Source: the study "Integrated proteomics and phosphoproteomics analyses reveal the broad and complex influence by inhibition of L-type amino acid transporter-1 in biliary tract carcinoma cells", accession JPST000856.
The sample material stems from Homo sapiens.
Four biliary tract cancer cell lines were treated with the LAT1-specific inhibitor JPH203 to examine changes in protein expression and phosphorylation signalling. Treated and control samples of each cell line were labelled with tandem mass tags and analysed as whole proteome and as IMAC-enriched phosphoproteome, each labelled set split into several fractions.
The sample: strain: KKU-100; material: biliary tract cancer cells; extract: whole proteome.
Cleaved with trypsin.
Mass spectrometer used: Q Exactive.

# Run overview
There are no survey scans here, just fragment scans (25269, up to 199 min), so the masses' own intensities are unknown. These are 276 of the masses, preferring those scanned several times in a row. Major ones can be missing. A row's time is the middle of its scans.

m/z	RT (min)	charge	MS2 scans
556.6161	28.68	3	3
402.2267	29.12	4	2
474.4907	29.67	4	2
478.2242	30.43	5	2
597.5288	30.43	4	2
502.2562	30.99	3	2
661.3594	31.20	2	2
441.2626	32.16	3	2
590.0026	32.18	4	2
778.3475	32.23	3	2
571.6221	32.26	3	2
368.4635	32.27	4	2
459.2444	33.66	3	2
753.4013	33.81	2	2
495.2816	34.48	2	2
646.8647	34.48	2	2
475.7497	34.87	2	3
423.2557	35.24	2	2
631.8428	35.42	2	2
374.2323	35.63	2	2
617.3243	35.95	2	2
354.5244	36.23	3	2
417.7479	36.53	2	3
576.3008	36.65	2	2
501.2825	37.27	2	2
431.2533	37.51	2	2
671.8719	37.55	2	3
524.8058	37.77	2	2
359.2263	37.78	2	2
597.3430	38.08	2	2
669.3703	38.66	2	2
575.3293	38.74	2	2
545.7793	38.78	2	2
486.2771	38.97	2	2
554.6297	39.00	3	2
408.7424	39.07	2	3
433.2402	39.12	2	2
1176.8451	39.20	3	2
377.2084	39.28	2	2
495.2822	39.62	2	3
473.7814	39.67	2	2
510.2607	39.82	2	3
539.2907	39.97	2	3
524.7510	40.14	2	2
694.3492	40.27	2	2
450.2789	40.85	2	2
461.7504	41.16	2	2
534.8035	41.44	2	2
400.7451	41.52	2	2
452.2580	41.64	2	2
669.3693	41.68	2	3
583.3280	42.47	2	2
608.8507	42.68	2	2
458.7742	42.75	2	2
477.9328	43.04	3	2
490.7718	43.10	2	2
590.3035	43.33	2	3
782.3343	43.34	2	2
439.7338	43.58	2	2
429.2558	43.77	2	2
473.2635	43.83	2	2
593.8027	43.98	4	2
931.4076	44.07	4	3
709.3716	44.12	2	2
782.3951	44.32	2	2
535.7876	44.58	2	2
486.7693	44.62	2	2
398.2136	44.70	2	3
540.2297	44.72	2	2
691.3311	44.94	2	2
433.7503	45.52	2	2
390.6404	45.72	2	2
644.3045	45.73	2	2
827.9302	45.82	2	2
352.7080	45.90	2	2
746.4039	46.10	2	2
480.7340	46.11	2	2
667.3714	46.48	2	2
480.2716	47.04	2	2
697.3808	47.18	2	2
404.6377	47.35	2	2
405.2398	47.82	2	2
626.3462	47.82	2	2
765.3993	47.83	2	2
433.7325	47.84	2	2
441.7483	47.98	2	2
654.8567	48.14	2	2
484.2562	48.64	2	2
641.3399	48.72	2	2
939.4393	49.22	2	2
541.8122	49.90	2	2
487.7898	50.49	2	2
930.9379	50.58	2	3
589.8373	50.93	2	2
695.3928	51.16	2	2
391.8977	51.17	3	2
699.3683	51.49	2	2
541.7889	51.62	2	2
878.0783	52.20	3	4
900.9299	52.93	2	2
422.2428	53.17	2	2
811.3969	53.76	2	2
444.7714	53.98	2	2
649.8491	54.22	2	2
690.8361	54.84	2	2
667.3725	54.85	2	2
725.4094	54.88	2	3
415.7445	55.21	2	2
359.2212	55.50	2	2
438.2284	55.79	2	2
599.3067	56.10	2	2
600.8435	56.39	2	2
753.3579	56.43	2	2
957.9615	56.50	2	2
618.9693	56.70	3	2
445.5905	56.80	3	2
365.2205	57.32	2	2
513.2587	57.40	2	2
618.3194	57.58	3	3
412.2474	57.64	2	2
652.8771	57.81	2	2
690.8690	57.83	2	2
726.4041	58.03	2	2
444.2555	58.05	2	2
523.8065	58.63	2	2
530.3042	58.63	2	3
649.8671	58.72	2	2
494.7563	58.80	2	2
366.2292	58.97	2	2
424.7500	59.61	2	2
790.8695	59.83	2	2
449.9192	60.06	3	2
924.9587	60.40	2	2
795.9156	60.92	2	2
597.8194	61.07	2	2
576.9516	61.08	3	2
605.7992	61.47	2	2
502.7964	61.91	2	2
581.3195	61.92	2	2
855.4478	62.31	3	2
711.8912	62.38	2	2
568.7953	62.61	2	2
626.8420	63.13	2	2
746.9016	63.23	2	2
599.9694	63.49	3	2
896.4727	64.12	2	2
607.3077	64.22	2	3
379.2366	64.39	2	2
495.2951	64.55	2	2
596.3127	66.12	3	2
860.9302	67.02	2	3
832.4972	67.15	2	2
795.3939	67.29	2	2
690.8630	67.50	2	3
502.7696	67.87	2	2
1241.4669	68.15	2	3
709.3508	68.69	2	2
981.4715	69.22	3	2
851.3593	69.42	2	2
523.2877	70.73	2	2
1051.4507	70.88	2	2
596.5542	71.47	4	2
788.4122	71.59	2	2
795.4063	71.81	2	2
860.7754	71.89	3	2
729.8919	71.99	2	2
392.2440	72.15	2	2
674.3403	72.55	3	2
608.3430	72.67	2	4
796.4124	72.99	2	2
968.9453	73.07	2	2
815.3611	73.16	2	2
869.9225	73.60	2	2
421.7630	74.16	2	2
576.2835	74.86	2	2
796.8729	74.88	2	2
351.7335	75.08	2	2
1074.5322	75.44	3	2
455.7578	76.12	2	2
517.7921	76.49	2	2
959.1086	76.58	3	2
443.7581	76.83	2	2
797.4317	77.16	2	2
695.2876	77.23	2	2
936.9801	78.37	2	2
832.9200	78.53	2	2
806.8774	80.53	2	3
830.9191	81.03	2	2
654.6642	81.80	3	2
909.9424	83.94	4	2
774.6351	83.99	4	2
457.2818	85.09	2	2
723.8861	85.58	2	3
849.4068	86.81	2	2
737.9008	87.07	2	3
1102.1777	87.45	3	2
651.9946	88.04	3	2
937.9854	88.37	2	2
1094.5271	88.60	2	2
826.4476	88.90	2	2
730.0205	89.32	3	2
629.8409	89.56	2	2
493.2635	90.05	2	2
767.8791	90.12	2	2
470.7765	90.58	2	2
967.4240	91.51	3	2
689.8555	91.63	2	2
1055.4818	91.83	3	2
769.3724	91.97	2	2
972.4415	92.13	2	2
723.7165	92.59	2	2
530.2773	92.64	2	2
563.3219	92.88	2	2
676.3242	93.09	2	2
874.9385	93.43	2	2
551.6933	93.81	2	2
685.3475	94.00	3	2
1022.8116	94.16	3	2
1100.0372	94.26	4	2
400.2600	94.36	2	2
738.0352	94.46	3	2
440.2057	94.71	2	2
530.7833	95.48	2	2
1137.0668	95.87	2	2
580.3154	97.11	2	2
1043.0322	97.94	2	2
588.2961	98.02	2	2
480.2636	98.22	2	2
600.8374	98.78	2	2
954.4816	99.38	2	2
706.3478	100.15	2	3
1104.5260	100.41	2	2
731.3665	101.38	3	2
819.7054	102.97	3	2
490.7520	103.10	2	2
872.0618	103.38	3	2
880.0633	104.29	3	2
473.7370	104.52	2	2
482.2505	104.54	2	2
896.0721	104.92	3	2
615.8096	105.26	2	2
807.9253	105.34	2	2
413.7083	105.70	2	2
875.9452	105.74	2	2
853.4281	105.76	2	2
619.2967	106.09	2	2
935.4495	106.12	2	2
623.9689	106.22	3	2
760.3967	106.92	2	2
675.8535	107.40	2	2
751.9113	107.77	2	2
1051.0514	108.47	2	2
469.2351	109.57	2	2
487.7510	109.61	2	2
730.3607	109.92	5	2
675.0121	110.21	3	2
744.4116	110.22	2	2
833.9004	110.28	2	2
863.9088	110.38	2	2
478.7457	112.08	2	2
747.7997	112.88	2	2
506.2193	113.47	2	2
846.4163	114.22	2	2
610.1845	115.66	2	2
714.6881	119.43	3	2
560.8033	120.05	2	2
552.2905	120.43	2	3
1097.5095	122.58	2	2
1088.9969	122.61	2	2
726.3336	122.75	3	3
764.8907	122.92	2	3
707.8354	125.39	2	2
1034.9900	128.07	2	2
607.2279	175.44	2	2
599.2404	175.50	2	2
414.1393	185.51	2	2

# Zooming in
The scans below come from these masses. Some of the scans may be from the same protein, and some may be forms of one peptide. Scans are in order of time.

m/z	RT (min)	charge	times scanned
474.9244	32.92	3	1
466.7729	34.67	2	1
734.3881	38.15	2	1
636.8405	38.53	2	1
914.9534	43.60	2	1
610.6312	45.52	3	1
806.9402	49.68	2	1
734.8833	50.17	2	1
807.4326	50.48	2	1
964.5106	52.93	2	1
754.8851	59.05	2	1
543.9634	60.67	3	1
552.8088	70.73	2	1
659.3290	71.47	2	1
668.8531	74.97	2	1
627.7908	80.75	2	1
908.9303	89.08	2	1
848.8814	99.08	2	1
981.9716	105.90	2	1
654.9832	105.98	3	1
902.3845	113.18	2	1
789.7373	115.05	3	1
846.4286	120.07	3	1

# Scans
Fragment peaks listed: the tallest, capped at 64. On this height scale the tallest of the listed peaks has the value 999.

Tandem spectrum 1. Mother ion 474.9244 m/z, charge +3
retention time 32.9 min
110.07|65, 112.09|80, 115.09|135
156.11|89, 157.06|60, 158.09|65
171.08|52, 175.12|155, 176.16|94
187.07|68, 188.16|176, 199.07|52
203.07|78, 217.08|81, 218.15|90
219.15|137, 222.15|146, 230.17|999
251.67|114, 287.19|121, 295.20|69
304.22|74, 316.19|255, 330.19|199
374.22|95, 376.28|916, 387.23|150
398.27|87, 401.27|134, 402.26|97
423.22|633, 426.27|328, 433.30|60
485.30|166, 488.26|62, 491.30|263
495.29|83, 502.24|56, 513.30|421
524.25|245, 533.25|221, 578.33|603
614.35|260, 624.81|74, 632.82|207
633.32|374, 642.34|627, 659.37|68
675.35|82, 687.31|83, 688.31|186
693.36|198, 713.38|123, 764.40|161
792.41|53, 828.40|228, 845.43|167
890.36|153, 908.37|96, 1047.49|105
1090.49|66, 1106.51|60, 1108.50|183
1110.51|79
Candidate sequences:
  (tmt)-GRSEADSDK(tmt) - confident, 99%
Fragment assignments: 376.28 is y1; 491.30 is y2; 578.33 is y3; 693.36 is y4; 764.40 is y5; 287.19 is b1; 222.15 is b2++; 659.37 is b4; 330.19 is b4++; 845.43 is b6; 423.22 is b6++; 1047.49 is b8; 524.25 is b8++; 675.35 is y4-H2O; 426.27 is b2-NH3; 513.30 is b3-NH3; 642.34 is b4-NH3; 713.38 is b5-NH3; 828.40 is b6-NH3; 187.07 is int(AD); 199.07 is int(SE-H2O); 203.07 is int(DS); 217.08 is int(SE); 112.09 is Imm-R-NH3; 230.17 is whole tag

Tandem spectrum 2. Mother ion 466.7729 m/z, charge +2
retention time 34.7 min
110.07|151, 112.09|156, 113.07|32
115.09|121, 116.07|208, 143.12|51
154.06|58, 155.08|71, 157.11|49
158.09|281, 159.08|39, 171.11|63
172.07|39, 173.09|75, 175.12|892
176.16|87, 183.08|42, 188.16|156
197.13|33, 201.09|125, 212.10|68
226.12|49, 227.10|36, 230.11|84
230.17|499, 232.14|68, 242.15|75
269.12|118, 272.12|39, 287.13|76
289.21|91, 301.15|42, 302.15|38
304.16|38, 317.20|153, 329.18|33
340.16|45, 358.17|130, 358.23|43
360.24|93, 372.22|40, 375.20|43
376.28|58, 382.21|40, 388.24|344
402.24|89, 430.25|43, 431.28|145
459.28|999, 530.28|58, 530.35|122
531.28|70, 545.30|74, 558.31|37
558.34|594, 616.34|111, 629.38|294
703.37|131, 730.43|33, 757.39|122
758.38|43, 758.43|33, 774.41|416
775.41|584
Candidate sequences:
  (tmt)-SAAVAER - confident, 99%
Fragment assignments: 175.12 is y1; 304.16 is y2; 375.20 is y3; 545.30 is y5; 616.34 is y6; 317.20 is b1; 388.24 is b2; 459.28 is b3; 558.34 is b4; 629.38 is b5; 758.43 is b6; 157.11 is y1-H2O; 158.09 is y1-NH3; 287.13 is y2-NH3; 358.17 is y3-NH3; 289.21 is a1; 360.24 is a2; 431.28 is a3; 530.35 is a4; 730.43 is a6; 143.12 is int(AV-CO); 171.11 is int(AV); 173.09 is int(AE-CO); 183.08 is int(AE-H2O); 201.09 is int(AE); 242.15 is int(AAV); 112.09 is Imm-R-NH3; 230.17 is whole tag

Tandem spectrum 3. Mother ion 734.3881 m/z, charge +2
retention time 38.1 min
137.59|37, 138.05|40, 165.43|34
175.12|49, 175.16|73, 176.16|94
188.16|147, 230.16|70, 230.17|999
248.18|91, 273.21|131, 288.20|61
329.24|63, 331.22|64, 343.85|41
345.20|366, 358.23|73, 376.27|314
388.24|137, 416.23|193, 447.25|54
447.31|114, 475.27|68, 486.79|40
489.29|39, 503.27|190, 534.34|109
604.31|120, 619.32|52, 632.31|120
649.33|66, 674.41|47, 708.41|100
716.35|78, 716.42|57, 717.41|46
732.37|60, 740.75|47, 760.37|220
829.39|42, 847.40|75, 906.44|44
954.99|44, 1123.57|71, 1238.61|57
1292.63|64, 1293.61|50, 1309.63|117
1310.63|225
Candidate sequences:
  (tmt)-DASEQSSSAK(tmt) - confident, 99%
Fragment assignments: 376.27 is y1; 447.31 is y2; 534.34 is y3; 708.41 is y5; 1123.57 is y9; 345.20 is b1; 416.23 is b2; 503.27 is b3; 632.31 is b4; 760.37 is b5; 847.40 is b6; 829.39 is b6-H2O; 388.24 is a2; 475.27 is a3; 604.31 is a4; 732.37 is a5; 230.17 is whole tag

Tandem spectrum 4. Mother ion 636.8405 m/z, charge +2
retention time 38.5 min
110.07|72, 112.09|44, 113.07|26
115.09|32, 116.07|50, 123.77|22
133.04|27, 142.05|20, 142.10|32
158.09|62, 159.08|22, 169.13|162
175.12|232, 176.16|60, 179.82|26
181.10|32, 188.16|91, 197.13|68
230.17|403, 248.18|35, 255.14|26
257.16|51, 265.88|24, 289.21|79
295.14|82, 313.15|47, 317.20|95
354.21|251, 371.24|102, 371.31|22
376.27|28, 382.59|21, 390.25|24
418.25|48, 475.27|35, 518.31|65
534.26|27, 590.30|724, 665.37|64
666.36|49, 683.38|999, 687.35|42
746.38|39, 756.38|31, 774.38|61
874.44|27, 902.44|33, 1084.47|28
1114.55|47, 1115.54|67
Candidate sequences:
  (tmt)-STGDPSQPVR - confident, 99%
Fragment assignments: 175.12 is y1; 371.24 is y3; 683.38 is y6; 317.20 is b1; 418.25 is b2; 475.27 is b3; 590.30 is b4; 687.35 is b5; 774.38 is b6; 902.44 is b7; 158.09 is y1-NH3; 257.16 is y2-NH3; 354.21 is y3-NH3; 665.37 is y6-H2O; 666.36 is y6-NH3; 756.38 is b6-H2O; 289.21 is a1; 390.25 is a2; 746.38 is a6; 874.44 is a7; 159.08 is int(TG); 169.13 is int(PV-CO); 197.13 is int(PV); 295.14 is int(PSQ-H2O); 313.15 is int(PSQ); 112.09 is Imm-R-NH3; 230.17 is whole tag

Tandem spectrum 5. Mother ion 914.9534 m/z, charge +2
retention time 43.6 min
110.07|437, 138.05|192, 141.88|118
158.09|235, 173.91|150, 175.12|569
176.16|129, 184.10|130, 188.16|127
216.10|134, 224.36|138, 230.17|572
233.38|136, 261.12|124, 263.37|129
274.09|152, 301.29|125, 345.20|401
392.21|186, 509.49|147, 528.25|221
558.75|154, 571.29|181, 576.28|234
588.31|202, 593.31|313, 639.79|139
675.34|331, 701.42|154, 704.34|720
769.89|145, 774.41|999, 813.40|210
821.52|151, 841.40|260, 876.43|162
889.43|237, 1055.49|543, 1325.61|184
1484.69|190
Candidate sequences:
  (tmt)-DSSGQHVDVSPTSQR - confident, 99%
Fragment assignments: 175.12 is y1; 588.31 is y5; 675.34 is y6; 774.41 is y7; 889.43 is y8; 1484.69 is y14; 345.20 is b1; 576.28 is b4; 704.34 is b5; 841.40 is b6; 1055.49 is b8; 528.25 is b8++; 158.09 is y1-NH3; 571.29 is y5-NH3; 813.40 is a6; 216.10 is int(SQ); 110.07 is Imm-H; 230.17 is whole tag

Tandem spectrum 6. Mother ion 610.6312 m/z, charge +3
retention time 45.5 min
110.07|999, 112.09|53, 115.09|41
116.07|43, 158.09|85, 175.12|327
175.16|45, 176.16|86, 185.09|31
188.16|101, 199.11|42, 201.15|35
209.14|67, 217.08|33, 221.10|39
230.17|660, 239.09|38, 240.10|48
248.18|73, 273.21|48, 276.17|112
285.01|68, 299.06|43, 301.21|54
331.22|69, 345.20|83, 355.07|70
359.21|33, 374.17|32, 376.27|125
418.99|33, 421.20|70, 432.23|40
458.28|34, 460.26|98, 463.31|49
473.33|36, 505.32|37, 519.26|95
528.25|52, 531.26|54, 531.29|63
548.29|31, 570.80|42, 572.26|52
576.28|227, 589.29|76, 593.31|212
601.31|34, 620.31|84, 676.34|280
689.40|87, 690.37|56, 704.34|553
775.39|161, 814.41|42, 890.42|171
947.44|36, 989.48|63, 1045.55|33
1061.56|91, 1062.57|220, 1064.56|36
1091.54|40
Compared with scan 5, the neutral mass is about 0.98 Da heavier. Shared peaks include scan 5's b1, b4, b5, b8++ and y1. Shifted by that mass: that scan's y5 to 589.29, y7 to 775.39, y8 to 890.42.
Candidate sequences:
  (tmt)-DSSGQHVDVSPTSQ(deam)R - confident, 98%
Fragment assignments: 175.12 is y1; 589.29 is y5; 775.39 is y7; 890.42 is y8; 989.48 is y9; 345.20 is b1; 432.23 is b2; 519.26 is b3; 576.28 is b4; 704.34 is b5; 421.20 is b6++; 528.25 is b8++; 158.09 is y1-NH3; 374.17 is y3-NH3; 572.26 is y5-NH3; 548.29 is a4; 676.34 is a5; 185.09 is int(SP); 199.11 is int(PT); 217.08 is int(SQ(deam)); 110.07 is Imm-H; 112.09 is Imm-R-NH3; 230.17 is whole tag

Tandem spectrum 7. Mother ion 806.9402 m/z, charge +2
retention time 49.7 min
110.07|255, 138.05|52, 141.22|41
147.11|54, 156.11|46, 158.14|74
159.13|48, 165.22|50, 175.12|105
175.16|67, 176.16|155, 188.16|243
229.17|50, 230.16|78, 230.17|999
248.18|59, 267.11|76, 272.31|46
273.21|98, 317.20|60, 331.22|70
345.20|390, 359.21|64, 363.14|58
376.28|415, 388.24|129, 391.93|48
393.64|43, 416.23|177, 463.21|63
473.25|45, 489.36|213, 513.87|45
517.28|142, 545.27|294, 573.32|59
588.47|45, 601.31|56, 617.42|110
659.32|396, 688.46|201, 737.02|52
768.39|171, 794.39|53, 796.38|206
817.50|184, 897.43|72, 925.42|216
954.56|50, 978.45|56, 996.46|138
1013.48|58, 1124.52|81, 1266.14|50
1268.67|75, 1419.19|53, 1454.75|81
Candidate sequences:
  (tmt)-DAENHEAQLK(tmt) - confident, 99%
Fragment assignments: 376.28 is y1; 489.36 is y2; 617.42 is y3; 688.46 is y4; 817.50 is y5; 954.56 is y6; 1268.67 is y9; 345.20 is b1; 416.23 is b2; 545.27 is b3; 659.32 is b4; 796.38 is b5; 925.42 is b6; 463.21 is b6++; 996.46 is b7; 1124.52 is b8; 978.45 is b7-H2O; 317.20 is a1; 388.24 is a2; 517.28 is a3; 768.39 is a5; 897.43 is a6; 267.11 is int(HE); 110.07 is Imm-H; 230.17 is whole tag

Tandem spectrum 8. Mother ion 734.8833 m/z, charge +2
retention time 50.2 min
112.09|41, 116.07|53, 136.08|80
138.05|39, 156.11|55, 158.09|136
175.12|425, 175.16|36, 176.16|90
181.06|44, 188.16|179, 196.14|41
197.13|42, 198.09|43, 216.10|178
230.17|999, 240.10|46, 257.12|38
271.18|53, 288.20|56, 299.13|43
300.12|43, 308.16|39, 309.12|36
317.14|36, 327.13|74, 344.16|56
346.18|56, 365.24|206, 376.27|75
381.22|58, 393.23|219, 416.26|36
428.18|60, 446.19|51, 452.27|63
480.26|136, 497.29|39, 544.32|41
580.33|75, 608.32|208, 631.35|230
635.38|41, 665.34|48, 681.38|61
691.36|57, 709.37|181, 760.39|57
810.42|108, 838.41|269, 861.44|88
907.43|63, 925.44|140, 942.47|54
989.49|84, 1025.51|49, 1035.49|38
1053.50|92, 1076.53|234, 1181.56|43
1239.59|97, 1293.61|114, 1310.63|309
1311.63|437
Candidate sequences:
  (tmt)-YSQTESQQIR - confident, 99%
Fragment assignments: 175.12 is y1; 288.20 is y2; 416.26 is y3; 544.32 is y4; 631.35 is y5; 760.39 is y6; 861.44 is y7; 989.49 is y8; 1076.53 is y9; 393.23 is b1; 480.26 is b2; 608.32 is b3; 709.37 is b4; 838.41 is b5; 925.44 is b6; 1053.50 is b7; 1181.56 is b8; 158.09 is y1-NH3; 271.18 is y2-NH3; 691.36 is b4-H2O; 907.43 is b6-H2O; 1035.49 is b7-H2O; 365.24 is a1; 452.27 is a2; 580.33 is a3; 681.38 is a4; 810.42 is a5; 1025.51 is a7; 198.09 is int(SQ-H2O); 216.10 is int(SQ); 257.12 is int(QQ); 299.13 is int(SQT-H2O); 317.14 is int(SQT); 344.16 is int(SQQ); 446.19 is int(SQTE); 112.09 is Imm-R-NH3; 136.08 is Imm-Y; 230.17 is whole tag

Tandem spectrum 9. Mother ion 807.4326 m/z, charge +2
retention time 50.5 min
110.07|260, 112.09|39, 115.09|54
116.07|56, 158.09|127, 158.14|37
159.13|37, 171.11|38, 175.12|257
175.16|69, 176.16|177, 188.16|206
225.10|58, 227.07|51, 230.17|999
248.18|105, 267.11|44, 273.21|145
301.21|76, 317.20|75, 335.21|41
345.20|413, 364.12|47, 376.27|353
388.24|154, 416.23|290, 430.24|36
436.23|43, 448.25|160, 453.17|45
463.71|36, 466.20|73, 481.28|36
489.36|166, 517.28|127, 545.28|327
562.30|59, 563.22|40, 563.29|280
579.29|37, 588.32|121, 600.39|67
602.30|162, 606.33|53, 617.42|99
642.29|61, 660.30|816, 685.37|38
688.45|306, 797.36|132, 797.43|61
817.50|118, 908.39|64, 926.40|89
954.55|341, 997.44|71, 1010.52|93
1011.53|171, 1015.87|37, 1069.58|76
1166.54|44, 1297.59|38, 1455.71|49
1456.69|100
Compared with scan 7, the neutral mass is about 0.98 Da heavier. Shared peaks include that scan's b2, b3, y1, y2, y3, y4, y5 and y6. Shifted by that mass, divided by the ion's charge: scan 7's b4 to 660.30, b5 to 797.36, b6 to 926.40, b6++ to 463.71, b7 to 997.44.
Candidate sequences:
  (tmt)-DAEN(deam)HEAQLK(tmt) - confident, 99%
Fragment assignments: 376.27 is y1; 489.36 is y2; 617.42 is y3; 688.45 is y4; 817.50 is y5; 954.55 is y6; 1069.58 is y7; 345.20 is b1; 416.23 is b2; 545.28 is b3; 660.30 is b4; 797.36 is b5; 926.40 is b6; 463.71 is b6++; 997.44 is b7; 600.39 is y3-NH3; 642.29 is b4-H2O; 908.39 is b6-H2O; 317.20 is a1; 388.24 is a2; 517.28 is a3; 267.11 is int(HE); 453.17 is int(AEN(deam)H); 466.20 is int(HEAQ); 110.07 is Imm-H; 230.17 is whole tag

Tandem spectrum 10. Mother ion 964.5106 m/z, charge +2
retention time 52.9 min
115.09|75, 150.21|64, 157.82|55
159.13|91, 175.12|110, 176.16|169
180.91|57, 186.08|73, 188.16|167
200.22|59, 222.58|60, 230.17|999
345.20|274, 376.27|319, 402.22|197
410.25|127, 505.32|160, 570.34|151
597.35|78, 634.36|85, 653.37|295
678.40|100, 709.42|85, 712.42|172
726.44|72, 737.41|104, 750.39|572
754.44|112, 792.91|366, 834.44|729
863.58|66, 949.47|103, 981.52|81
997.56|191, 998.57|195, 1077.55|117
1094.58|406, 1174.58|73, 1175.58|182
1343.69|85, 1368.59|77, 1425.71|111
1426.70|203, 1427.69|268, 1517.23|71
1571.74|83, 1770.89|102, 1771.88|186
Candidate sequences:
  (tmt)-DGPVRPQN(deam)AEEEK(tmt) - confident, 99%
Fragment assignments: 376.27 is y1; 505.32 is y2; 634.36 is y3; 834.44 is y5; 949.47 is y6; 1174.58 is y8; 345.20 is b1; 402.22 is b2; 754.44 is b5; 1094.58 is b8; 737.41 is b5-NH3; 1077.55 is b8-NH3; 726.44 is a5; 410.25 is int(GPVR); 230.17 is whole tag

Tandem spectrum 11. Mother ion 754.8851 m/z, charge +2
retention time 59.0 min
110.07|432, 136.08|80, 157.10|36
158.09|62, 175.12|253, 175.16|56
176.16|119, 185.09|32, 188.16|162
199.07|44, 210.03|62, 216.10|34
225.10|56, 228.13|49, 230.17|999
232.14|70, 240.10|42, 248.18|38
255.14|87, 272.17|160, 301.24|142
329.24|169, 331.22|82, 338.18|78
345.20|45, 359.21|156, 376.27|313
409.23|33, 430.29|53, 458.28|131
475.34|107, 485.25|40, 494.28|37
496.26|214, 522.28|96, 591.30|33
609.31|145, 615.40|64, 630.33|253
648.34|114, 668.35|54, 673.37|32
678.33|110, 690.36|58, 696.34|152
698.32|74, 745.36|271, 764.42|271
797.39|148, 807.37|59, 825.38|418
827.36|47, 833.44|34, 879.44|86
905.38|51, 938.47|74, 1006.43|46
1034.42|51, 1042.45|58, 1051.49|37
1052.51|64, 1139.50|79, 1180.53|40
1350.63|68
Candidate sequences:
  (tmt)-VEGDN(deam)C(cam)EVK(tmt) - confident, 99%
Fragment assignments: 376.27 is y1; 475.34 is y2; 764.42 is y4; 879.44 is y5; 1051.49 is y7; 1180.53 is y8; 329.24 is b1; 458.28 is b2; 630.33 is b4; 745.36 is b5; 905.38 is b6; 1034.42 is b7; 301.24 is a1; 430.29 is a2; 1006.43 is a7; 230.17 is whole tag

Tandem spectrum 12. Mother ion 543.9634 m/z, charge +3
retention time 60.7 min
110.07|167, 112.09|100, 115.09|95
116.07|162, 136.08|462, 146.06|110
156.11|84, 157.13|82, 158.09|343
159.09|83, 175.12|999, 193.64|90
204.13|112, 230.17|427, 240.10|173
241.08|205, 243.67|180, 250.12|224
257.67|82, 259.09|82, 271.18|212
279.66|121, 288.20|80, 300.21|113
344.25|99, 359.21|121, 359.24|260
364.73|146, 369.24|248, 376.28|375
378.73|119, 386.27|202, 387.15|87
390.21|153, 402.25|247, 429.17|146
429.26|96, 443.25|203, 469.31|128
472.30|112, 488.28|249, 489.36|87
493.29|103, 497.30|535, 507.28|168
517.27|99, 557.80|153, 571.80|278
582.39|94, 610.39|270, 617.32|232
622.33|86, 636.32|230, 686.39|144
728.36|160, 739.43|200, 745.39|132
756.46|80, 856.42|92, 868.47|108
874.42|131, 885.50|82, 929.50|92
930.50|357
Candidate sequences:
  (tmt)-RQLEEQEEALR - confident, 99%
Fragment assignments: 175.12 is y1; 288.20 is y2; 359.24 is y3; 488.28 is y4; 617.32 is y5; 745.39 is y6; 874.42 is y7; 386.27 is b1; 193.64 is b1++; 257.67 is b2++; 756.46 is b4; 378.73 is b4++; 885.50 is b5; 443.25 is b5++; 507.28 is b6++; 571.80 is b7++; 636.32 is b8++; 158.09 is y1-NH3; 271.18 is y2-NH3; 728.36 is y6-NH3; 856.42 is y7-H2O; 497.30 is b2-NH3; 610.39 is b3-NH3; 739.43 is b4-NH3; 868.47 is b5-NH3; 241.08 is int(EE-H2O); 259.09 is int(EE); 387.15 is int(EEQ); 112.09 is Imm-R-NH3; 230.17 is whole tag

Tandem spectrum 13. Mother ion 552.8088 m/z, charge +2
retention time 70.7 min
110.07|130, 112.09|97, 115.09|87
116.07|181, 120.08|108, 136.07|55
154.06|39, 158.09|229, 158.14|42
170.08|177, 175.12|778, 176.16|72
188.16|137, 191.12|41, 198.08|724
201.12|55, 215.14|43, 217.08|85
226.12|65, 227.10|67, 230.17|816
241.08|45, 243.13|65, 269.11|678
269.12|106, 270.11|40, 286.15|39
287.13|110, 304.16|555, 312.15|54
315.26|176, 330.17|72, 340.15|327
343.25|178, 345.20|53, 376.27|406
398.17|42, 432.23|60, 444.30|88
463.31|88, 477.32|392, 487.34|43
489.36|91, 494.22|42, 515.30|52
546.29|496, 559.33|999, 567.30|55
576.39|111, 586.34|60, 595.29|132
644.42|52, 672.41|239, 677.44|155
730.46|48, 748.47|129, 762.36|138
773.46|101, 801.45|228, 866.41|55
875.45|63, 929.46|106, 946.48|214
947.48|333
Candidate sequences:
  (tmt)-LTDLEQ(deam)R - confident, 99%
Fragment assignments: 175.12 is y1; 304.16 is y2; 546.29 is y4; 762.36 is y6; 343.25 is b1; 444.30 is b2; 559.33 is b3; 672.41 is b4; 801.45 is b5; 158.09 is y1-NH3; 286.15 is y2-H2O; 287.13 is y2-NH3; 315.26 is a1; 644.42 is a4; 773.46 is a5; 312.15 is int(TDL-H2O); 330.17 is int(TDL); 112.09 is Imm-R-NH3; 230.17 is whole tag

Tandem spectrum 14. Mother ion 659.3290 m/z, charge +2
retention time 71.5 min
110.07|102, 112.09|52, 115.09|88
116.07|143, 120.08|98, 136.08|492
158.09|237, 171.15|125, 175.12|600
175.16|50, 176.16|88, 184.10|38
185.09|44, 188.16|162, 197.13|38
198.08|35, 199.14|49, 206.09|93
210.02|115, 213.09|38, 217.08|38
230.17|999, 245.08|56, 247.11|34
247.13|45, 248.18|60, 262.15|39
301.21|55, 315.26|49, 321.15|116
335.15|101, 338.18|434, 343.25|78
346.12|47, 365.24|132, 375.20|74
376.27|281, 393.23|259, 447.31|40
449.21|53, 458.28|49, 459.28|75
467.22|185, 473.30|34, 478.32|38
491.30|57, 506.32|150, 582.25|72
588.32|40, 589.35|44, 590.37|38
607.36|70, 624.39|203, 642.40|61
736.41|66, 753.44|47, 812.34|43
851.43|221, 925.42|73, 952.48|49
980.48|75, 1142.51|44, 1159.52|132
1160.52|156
Candidate sequences:
  (tmt)-YLTEDEYR - confident, 99%
Fragment assignments: 175.12 is y1; 338.18 is y2; 467.22 is y3; 582.25 is y4; 812.34 is y6; 925.42 is y7; 393.23 is b1; 506.32 is b2; 607.36 is b3; 736.41 is b4; 851.43 is b5; 980.48 is b6; 158.09 is y1-NH3; 321.15 is y2-NH3; 449.21 is y3-H2O; 589.35 is b3-H2O; 365.24 is a1; 478.32 is a2; 952.48 is a6; 217.08 is int(ED-CO); 245.08 is int(ED); 346.12 is int(TED); 112.09 is Imm-R-NH3; 136.08 is Imm-Y; 230.17 is whole tag

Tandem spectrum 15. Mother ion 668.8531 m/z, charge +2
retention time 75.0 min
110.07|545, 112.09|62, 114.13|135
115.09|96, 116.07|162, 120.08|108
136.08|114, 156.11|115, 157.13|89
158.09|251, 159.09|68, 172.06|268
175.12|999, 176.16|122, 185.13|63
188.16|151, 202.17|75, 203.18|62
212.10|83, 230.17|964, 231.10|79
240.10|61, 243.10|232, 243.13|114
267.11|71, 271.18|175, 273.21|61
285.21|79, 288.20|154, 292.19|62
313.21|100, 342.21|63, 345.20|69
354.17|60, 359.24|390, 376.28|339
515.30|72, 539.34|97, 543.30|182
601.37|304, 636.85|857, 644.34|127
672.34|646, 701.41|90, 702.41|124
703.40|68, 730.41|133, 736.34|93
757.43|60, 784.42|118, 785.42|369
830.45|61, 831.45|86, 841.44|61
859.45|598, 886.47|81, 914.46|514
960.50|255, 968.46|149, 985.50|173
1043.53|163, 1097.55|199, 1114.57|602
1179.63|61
Candidate sequences:
  (tmt)-M(ox)TEELEALR - confident, 99%
Fragment assignments: 175.12 is y1; 288.20 is y2; 359.24 is y3; 601.37 is y5; 730.41 is y6; 859.45 is y7; 960.50 is y8; 736.34 is b4; 158.09 is y1-NH3; 271.18 is y2-NH3; 342.21 is y3-NH3; 841.44 is y7-H2O; 543.30 is b3-CH4SO; 672.34 is b4-CH4SO; 785.42 is b5-CH4SO; 914.46 is b6-CH4SO; 985.50 is b7-CH4SO; 636.85 is parent-CH4SO++; 112.09 is Imm-R-NH3; 230.17 is whole tag

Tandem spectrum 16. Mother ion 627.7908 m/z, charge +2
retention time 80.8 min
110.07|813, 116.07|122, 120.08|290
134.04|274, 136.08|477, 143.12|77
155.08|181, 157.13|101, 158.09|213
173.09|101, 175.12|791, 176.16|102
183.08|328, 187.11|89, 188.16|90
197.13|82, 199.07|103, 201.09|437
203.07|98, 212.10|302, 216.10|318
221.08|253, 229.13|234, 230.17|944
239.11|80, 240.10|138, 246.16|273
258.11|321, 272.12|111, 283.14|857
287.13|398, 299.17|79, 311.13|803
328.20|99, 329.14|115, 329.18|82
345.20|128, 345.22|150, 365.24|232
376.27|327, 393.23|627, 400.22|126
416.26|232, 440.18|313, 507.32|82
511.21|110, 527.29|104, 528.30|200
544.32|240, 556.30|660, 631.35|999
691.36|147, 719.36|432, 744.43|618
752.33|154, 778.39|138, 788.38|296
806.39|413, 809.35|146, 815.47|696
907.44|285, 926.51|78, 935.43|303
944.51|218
Candidate sequences:
  (tmt)-YYYSEVSD - probable, 90%
Fragment assignments: 134.04 is y1; 221.08 is y2; 393.23 is b1; 556.30 is b2; 719.36 is b3; 806.39 is b4; 935.43 is b5; 203.07 is y2-H2O; 788.38 is b4-H2O; 365.24 is a1; 528.30 is a2; 691.36 is a3; 778.39 is a4; 907.44 is a5; 136.08 is Imm-Y; 230.17 is whole tag

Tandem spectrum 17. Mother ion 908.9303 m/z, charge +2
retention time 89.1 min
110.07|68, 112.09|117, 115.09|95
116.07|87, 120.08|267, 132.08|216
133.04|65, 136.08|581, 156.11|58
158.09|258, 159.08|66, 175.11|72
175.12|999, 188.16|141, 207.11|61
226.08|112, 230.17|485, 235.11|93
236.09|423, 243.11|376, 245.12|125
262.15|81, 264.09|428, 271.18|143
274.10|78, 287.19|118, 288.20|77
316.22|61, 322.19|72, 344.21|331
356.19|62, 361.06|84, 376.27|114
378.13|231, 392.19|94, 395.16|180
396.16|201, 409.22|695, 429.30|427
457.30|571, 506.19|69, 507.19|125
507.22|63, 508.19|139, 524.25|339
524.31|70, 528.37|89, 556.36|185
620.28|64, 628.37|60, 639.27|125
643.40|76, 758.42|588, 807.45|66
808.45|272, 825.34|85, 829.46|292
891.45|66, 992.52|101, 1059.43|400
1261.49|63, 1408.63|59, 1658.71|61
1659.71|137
Candidate sequences:
  (tmt)-GGLVSDAYGEDDFSR - confident, 99%
Fragment assignments: 175.12 is y1; 262.15 is y2; 409.22 is y3; 524.25 is y4; 639.27 is y5; 825.34 is y7; 1059.43 is y9; 1261.49 is y11; 287.19 is b1; 344.21 is b2; 457.30 is b3; 556.36 is b4; 643.40 is b5; 758.42 is b6; 829.46 is b7; 992.52 is b8; 1408.63 is b12; 158.09 is y1-NH3; 245.12 is y2-NH3; 392.19 is y3-NH3; 507.22 is y4-NH3; 316.22 is a2; 429.30 is a3; 528.37 is a4; 207.11 is int(AY-CO); 235.11 is int(AY); 274.10 is int(SDA); 378.13 is int(DDF); 112.09 is Imm-R-NH3; 120.08 is Imm-F; 136.08 is Imm-Y; 230.17 is whole tag

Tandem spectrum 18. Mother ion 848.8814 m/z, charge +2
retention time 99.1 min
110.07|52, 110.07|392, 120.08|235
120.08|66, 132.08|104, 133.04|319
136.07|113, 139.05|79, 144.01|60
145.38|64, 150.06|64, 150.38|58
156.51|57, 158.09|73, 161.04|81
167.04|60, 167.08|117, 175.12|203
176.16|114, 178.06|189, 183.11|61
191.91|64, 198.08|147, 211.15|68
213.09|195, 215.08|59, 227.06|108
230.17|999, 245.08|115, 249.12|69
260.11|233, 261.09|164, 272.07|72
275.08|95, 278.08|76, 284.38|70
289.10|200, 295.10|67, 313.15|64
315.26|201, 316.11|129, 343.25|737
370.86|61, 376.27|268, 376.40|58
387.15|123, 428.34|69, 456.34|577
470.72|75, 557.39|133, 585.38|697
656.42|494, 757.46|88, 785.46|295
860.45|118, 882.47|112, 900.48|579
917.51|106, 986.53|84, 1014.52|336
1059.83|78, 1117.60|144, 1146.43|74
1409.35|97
Candidate sequences:
  (tmt)-LIEAEDNMNC(cam)QM - confident, 99%
Fragment assignments: 150.06 is y1; 343.25 is b1; 456.34 is b2; 585.38 is b3; 656.42 is b4; 785.46 is b5; 900.48 is b6; 1014.52 is b7; 260.11 is y2-H2O; 261.09 is y2-NH3; 882.47 is b6-H2O; 315.26 is a1; 428.34 is a2; 557.39 is a3; 757.46 is a5; 986.53 is a7; 316.11 is int(AED); 133.04 is Imm-C(cam); 230.17 is whole tag

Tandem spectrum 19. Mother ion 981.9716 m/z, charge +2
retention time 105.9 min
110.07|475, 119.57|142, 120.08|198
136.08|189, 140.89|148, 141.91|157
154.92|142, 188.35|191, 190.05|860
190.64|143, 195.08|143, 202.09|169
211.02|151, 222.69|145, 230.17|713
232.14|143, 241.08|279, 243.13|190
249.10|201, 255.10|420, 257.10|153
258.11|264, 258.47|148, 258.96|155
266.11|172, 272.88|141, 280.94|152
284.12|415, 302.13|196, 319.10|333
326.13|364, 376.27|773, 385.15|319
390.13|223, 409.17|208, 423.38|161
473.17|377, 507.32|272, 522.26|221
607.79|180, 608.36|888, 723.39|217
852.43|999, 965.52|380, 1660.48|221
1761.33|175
Candidate sequences:
  (ac)-M(ox)EATLEQHLEDTMK(tmt) - confident, 99%
Fragment assignments: 376.27 is y1; 507.32 is y2; 608.36 is y3; 723.39 is y4; 852.43 is y5; 965.52 is y6; 190.05 is b1; 319.10 is b2; 390.13 is b3; 255.10 is b2-CH4SO; 326.13 is b3-CH4SO; 473.17 is b4-H2O; 243.13 is int(LE); 258.11 is int(EQ); 284.12 is int(EAT-H2O); 302.13 is int(EAT); 110.07 is Imm-H; 230.17 is whole tag

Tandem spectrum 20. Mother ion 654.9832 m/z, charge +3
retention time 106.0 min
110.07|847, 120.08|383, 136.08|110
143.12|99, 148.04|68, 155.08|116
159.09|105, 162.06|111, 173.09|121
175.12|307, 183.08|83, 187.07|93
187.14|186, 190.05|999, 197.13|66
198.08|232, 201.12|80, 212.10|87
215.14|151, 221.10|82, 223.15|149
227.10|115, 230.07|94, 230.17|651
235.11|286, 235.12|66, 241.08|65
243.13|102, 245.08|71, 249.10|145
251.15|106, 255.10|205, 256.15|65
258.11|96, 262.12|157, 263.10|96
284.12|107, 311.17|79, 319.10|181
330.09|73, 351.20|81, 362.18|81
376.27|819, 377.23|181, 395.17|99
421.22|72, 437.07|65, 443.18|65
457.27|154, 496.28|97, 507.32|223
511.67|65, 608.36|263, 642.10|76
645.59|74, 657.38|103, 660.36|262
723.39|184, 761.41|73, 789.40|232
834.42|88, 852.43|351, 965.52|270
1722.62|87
The same neutral mass as scan 19, at another charge and at about the same time. Recurring here: scan 19's b1, b2, y1, y2, y3, y4, y5 and y6.
Candidate sequences:
  (ac)-M(ox)EATLEQHLEDTMK(tmt) - confident, 99%
Fragment assignments: 376.27 is y1; 507.32 is y2; 608.36 is y3; 723.39 is y4; 852.43 is y5; 965.52 is y6; 190.05 is b1; 319.10 is b2; 834.42 is y5-H2O; 255.10 is b2-CH4SO; 162.06 is a1; 395.17 is int(EQH); 110.07 is Imm-H; 230.17 is whole tag

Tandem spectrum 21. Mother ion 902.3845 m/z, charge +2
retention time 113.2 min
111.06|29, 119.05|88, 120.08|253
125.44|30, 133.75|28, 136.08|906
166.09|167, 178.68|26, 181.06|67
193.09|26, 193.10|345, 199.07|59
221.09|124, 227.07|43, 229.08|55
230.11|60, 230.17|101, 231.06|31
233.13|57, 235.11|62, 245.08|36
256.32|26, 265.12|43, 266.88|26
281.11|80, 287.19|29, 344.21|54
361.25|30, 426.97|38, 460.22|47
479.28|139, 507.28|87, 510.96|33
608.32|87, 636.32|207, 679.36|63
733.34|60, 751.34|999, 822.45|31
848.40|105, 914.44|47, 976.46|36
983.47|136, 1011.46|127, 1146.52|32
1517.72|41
Candidate sequences:
  (tmt)-GGYEDPYYGYEDF - confident, 99%
Fragment assignments: 166.09 is y1; 281.11 is y2; 287.19 is b1; 344.21 is b2; 507.28 is b3; 636.32 is b4; 751.34 is b5; 848.40 is b6; 1011.46 is b7; 733.34 is b5-H2O; 479.28 is a3; 608.32 is a4; 983.47 is a7; 193.10 is int(GY-CO); 221.09 is int(GY); 227.07 is int(ED-H2O); 245.08 is int(ED); 120.08 is Imm-F; 136.08 is Imm-Y; 230.17 is whole tag

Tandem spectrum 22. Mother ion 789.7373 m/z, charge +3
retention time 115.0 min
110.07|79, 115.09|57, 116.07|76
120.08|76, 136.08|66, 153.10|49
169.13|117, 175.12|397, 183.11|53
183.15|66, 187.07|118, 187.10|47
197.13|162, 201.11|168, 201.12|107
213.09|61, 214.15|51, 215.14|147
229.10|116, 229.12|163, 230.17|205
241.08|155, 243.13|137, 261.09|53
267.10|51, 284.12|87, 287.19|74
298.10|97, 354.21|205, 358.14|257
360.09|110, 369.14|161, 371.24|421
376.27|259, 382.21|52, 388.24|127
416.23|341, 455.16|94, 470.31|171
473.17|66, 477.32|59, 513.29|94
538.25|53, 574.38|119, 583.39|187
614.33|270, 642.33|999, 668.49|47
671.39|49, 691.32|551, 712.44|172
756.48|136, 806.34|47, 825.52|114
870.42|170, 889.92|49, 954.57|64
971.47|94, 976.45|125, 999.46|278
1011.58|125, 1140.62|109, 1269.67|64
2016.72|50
Candidate sequences:
  (tmt)-GEPEPMEVEEGELEIVPVR - confident, 99%
Fragment assignments: 175.12 is y1; 371.24 is y3; 470.31 is y4; 583.39 is y5; 712.44 is y6; 825.52 is y7; 954.57 is y8; 1011.58 is y9; 1140.62 is y10; 1269.67 is y11; 287.19 is b1; 416.23 is b2; 513.29 is b3; 642.33 is b4; 870.42 is b6; 999.46 is b7; 354.21 is y3-NH3; 388.24 is a2; 614.33 is a4; 971.47 is a7; 169.13 is int(VP-CO); 187.07 is int(EG); 197.13 is int(VP); 201.11 is int(PM-CO); 201.12 is int(EV-CO); 215.14 is int(EL-CO); 229.10 is int(PM); 229.12 is int(EV); 243.13 is int(EL); 261.09 is int(ME); 358.14 is int(EPM); 230.17 is whole tag

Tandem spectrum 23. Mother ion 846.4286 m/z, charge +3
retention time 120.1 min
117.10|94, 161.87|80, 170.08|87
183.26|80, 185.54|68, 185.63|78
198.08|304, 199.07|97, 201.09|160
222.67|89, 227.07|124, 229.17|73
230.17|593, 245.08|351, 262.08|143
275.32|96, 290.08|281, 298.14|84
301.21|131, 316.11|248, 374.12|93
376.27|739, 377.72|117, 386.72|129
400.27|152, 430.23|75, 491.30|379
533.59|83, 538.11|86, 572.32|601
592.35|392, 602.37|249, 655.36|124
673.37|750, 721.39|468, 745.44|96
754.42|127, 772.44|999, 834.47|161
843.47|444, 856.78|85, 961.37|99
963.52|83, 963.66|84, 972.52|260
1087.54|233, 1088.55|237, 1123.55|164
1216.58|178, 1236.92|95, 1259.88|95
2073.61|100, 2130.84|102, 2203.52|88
Candidate sequences:
  (tmt)-AVGDTVAEDEVVC(cam)EIETDK(tmt) - confident, 99%
Fragment assignments: 376.27 is y1; 491.30 is y2; 592.35 is y3; 721.39 is y4; 834.47 is y5; 963.52 is y6; 1123.55 is y7; 301.21 is b1; 400.27 is b2; 572.32 is b4; 673.37 is b5; 772.44 is b6; 843.47 is b7; 972.52 is b8; 1087.54 is b9; 1216.58 is b10; 655.36 is b5-H2O; 754.42 is b6-H2O; 201.09 is int(AE); 227.07 is int(ED-H2O); 245.08 is int(ED); 262.08 is int(C(cam)E-CO); 290.08 is int(C(cam)E); 316.11 is int(AED); 374.12 is int(EDE); 230.17 is whole tag; 1088.55 is b9 isotope

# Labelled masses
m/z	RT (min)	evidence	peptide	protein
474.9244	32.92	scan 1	(tmt)-GRSEADSDK(tmt)	DSP
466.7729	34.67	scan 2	(tmt)-SAAVAER	TRIM47 (or a close relative)
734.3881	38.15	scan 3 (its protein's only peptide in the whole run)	(tmt)-DASEQSSSAK(tmt)	MARF1 (rests on one peptide)
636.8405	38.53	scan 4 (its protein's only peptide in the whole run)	(tmt)-STGDPSQPVR	ITPA (rests on one peptide)
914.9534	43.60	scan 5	(tmt)-DSSGQHVDVSPTSQR	ACO2
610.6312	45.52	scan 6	(tmt)-DSSGQHVDVSPTSQ(deam)R	ACO2
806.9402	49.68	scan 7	(tmt)-DAENHEAQLK(tmt)	NUDC
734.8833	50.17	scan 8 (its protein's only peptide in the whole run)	(tmt)-YSQTESQQIR	ATP13A3 (rests on one peptide)
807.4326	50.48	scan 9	(tmt)-DAEN(deam)HEAQLK(tmt)	NUDC
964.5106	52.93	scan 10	(tmt)-DGPVRPQN(deam)AEEEK(tmt)	SLC39A7
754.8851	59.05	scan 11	(tmt)-VEGDN(deam)C(cam)EVK(tmt)	IGF2R
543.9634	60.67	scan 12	(tmt)-RQLEEQEEALR	DIDO1
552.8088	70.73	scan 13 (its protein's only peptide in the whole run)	(tmt)-LTDLEQ(deam)R	PLCG1 (rests on one peptide)
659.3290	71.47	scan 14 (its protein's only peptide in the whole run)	(tmt)-YLTEDEYR	NEMP2 (rests on one peptide)
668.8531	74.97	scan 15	(tmt)-M(ox)TEELEALR	CDC42BPA (or a close relative)
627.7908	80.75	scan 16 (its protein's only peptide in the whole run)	(tmt)-YYYSEVSD	MIF4GD (rests on one peptide)
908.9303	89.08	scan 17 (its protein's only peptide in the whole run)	(tmt)-GGLVSDAYGEDDFSR	SAP30BP (rests on one peptide)
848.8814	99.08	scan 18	(tmt)-LIEAEDNMNC(cam)QM	SNRPD3
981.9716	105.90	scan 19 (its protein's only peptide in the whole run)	(ac)-M(ox)EATLEQHLEDTMK(tmt)	LAMTOR5 (rests on one peptide)
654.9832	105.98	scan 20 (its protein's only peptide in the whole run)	(ac)-M(ox)EATLEQHLEDTMK(tmt)	LAMTOR5 (rests on one peptide)
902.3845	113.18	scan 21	(tmt)-GGYEDPYYGYEDF	SYNCRIP (or a close relative)
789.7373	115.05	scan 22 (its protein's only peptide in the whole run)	(tmt)-GEPEPMEVEEGELEIVPVR	NCBP3 (rests on one peptide)
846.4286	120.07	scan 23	(tmt)-AVGDTVAEDEVVC(cam)EIETDK(tmt)	DLST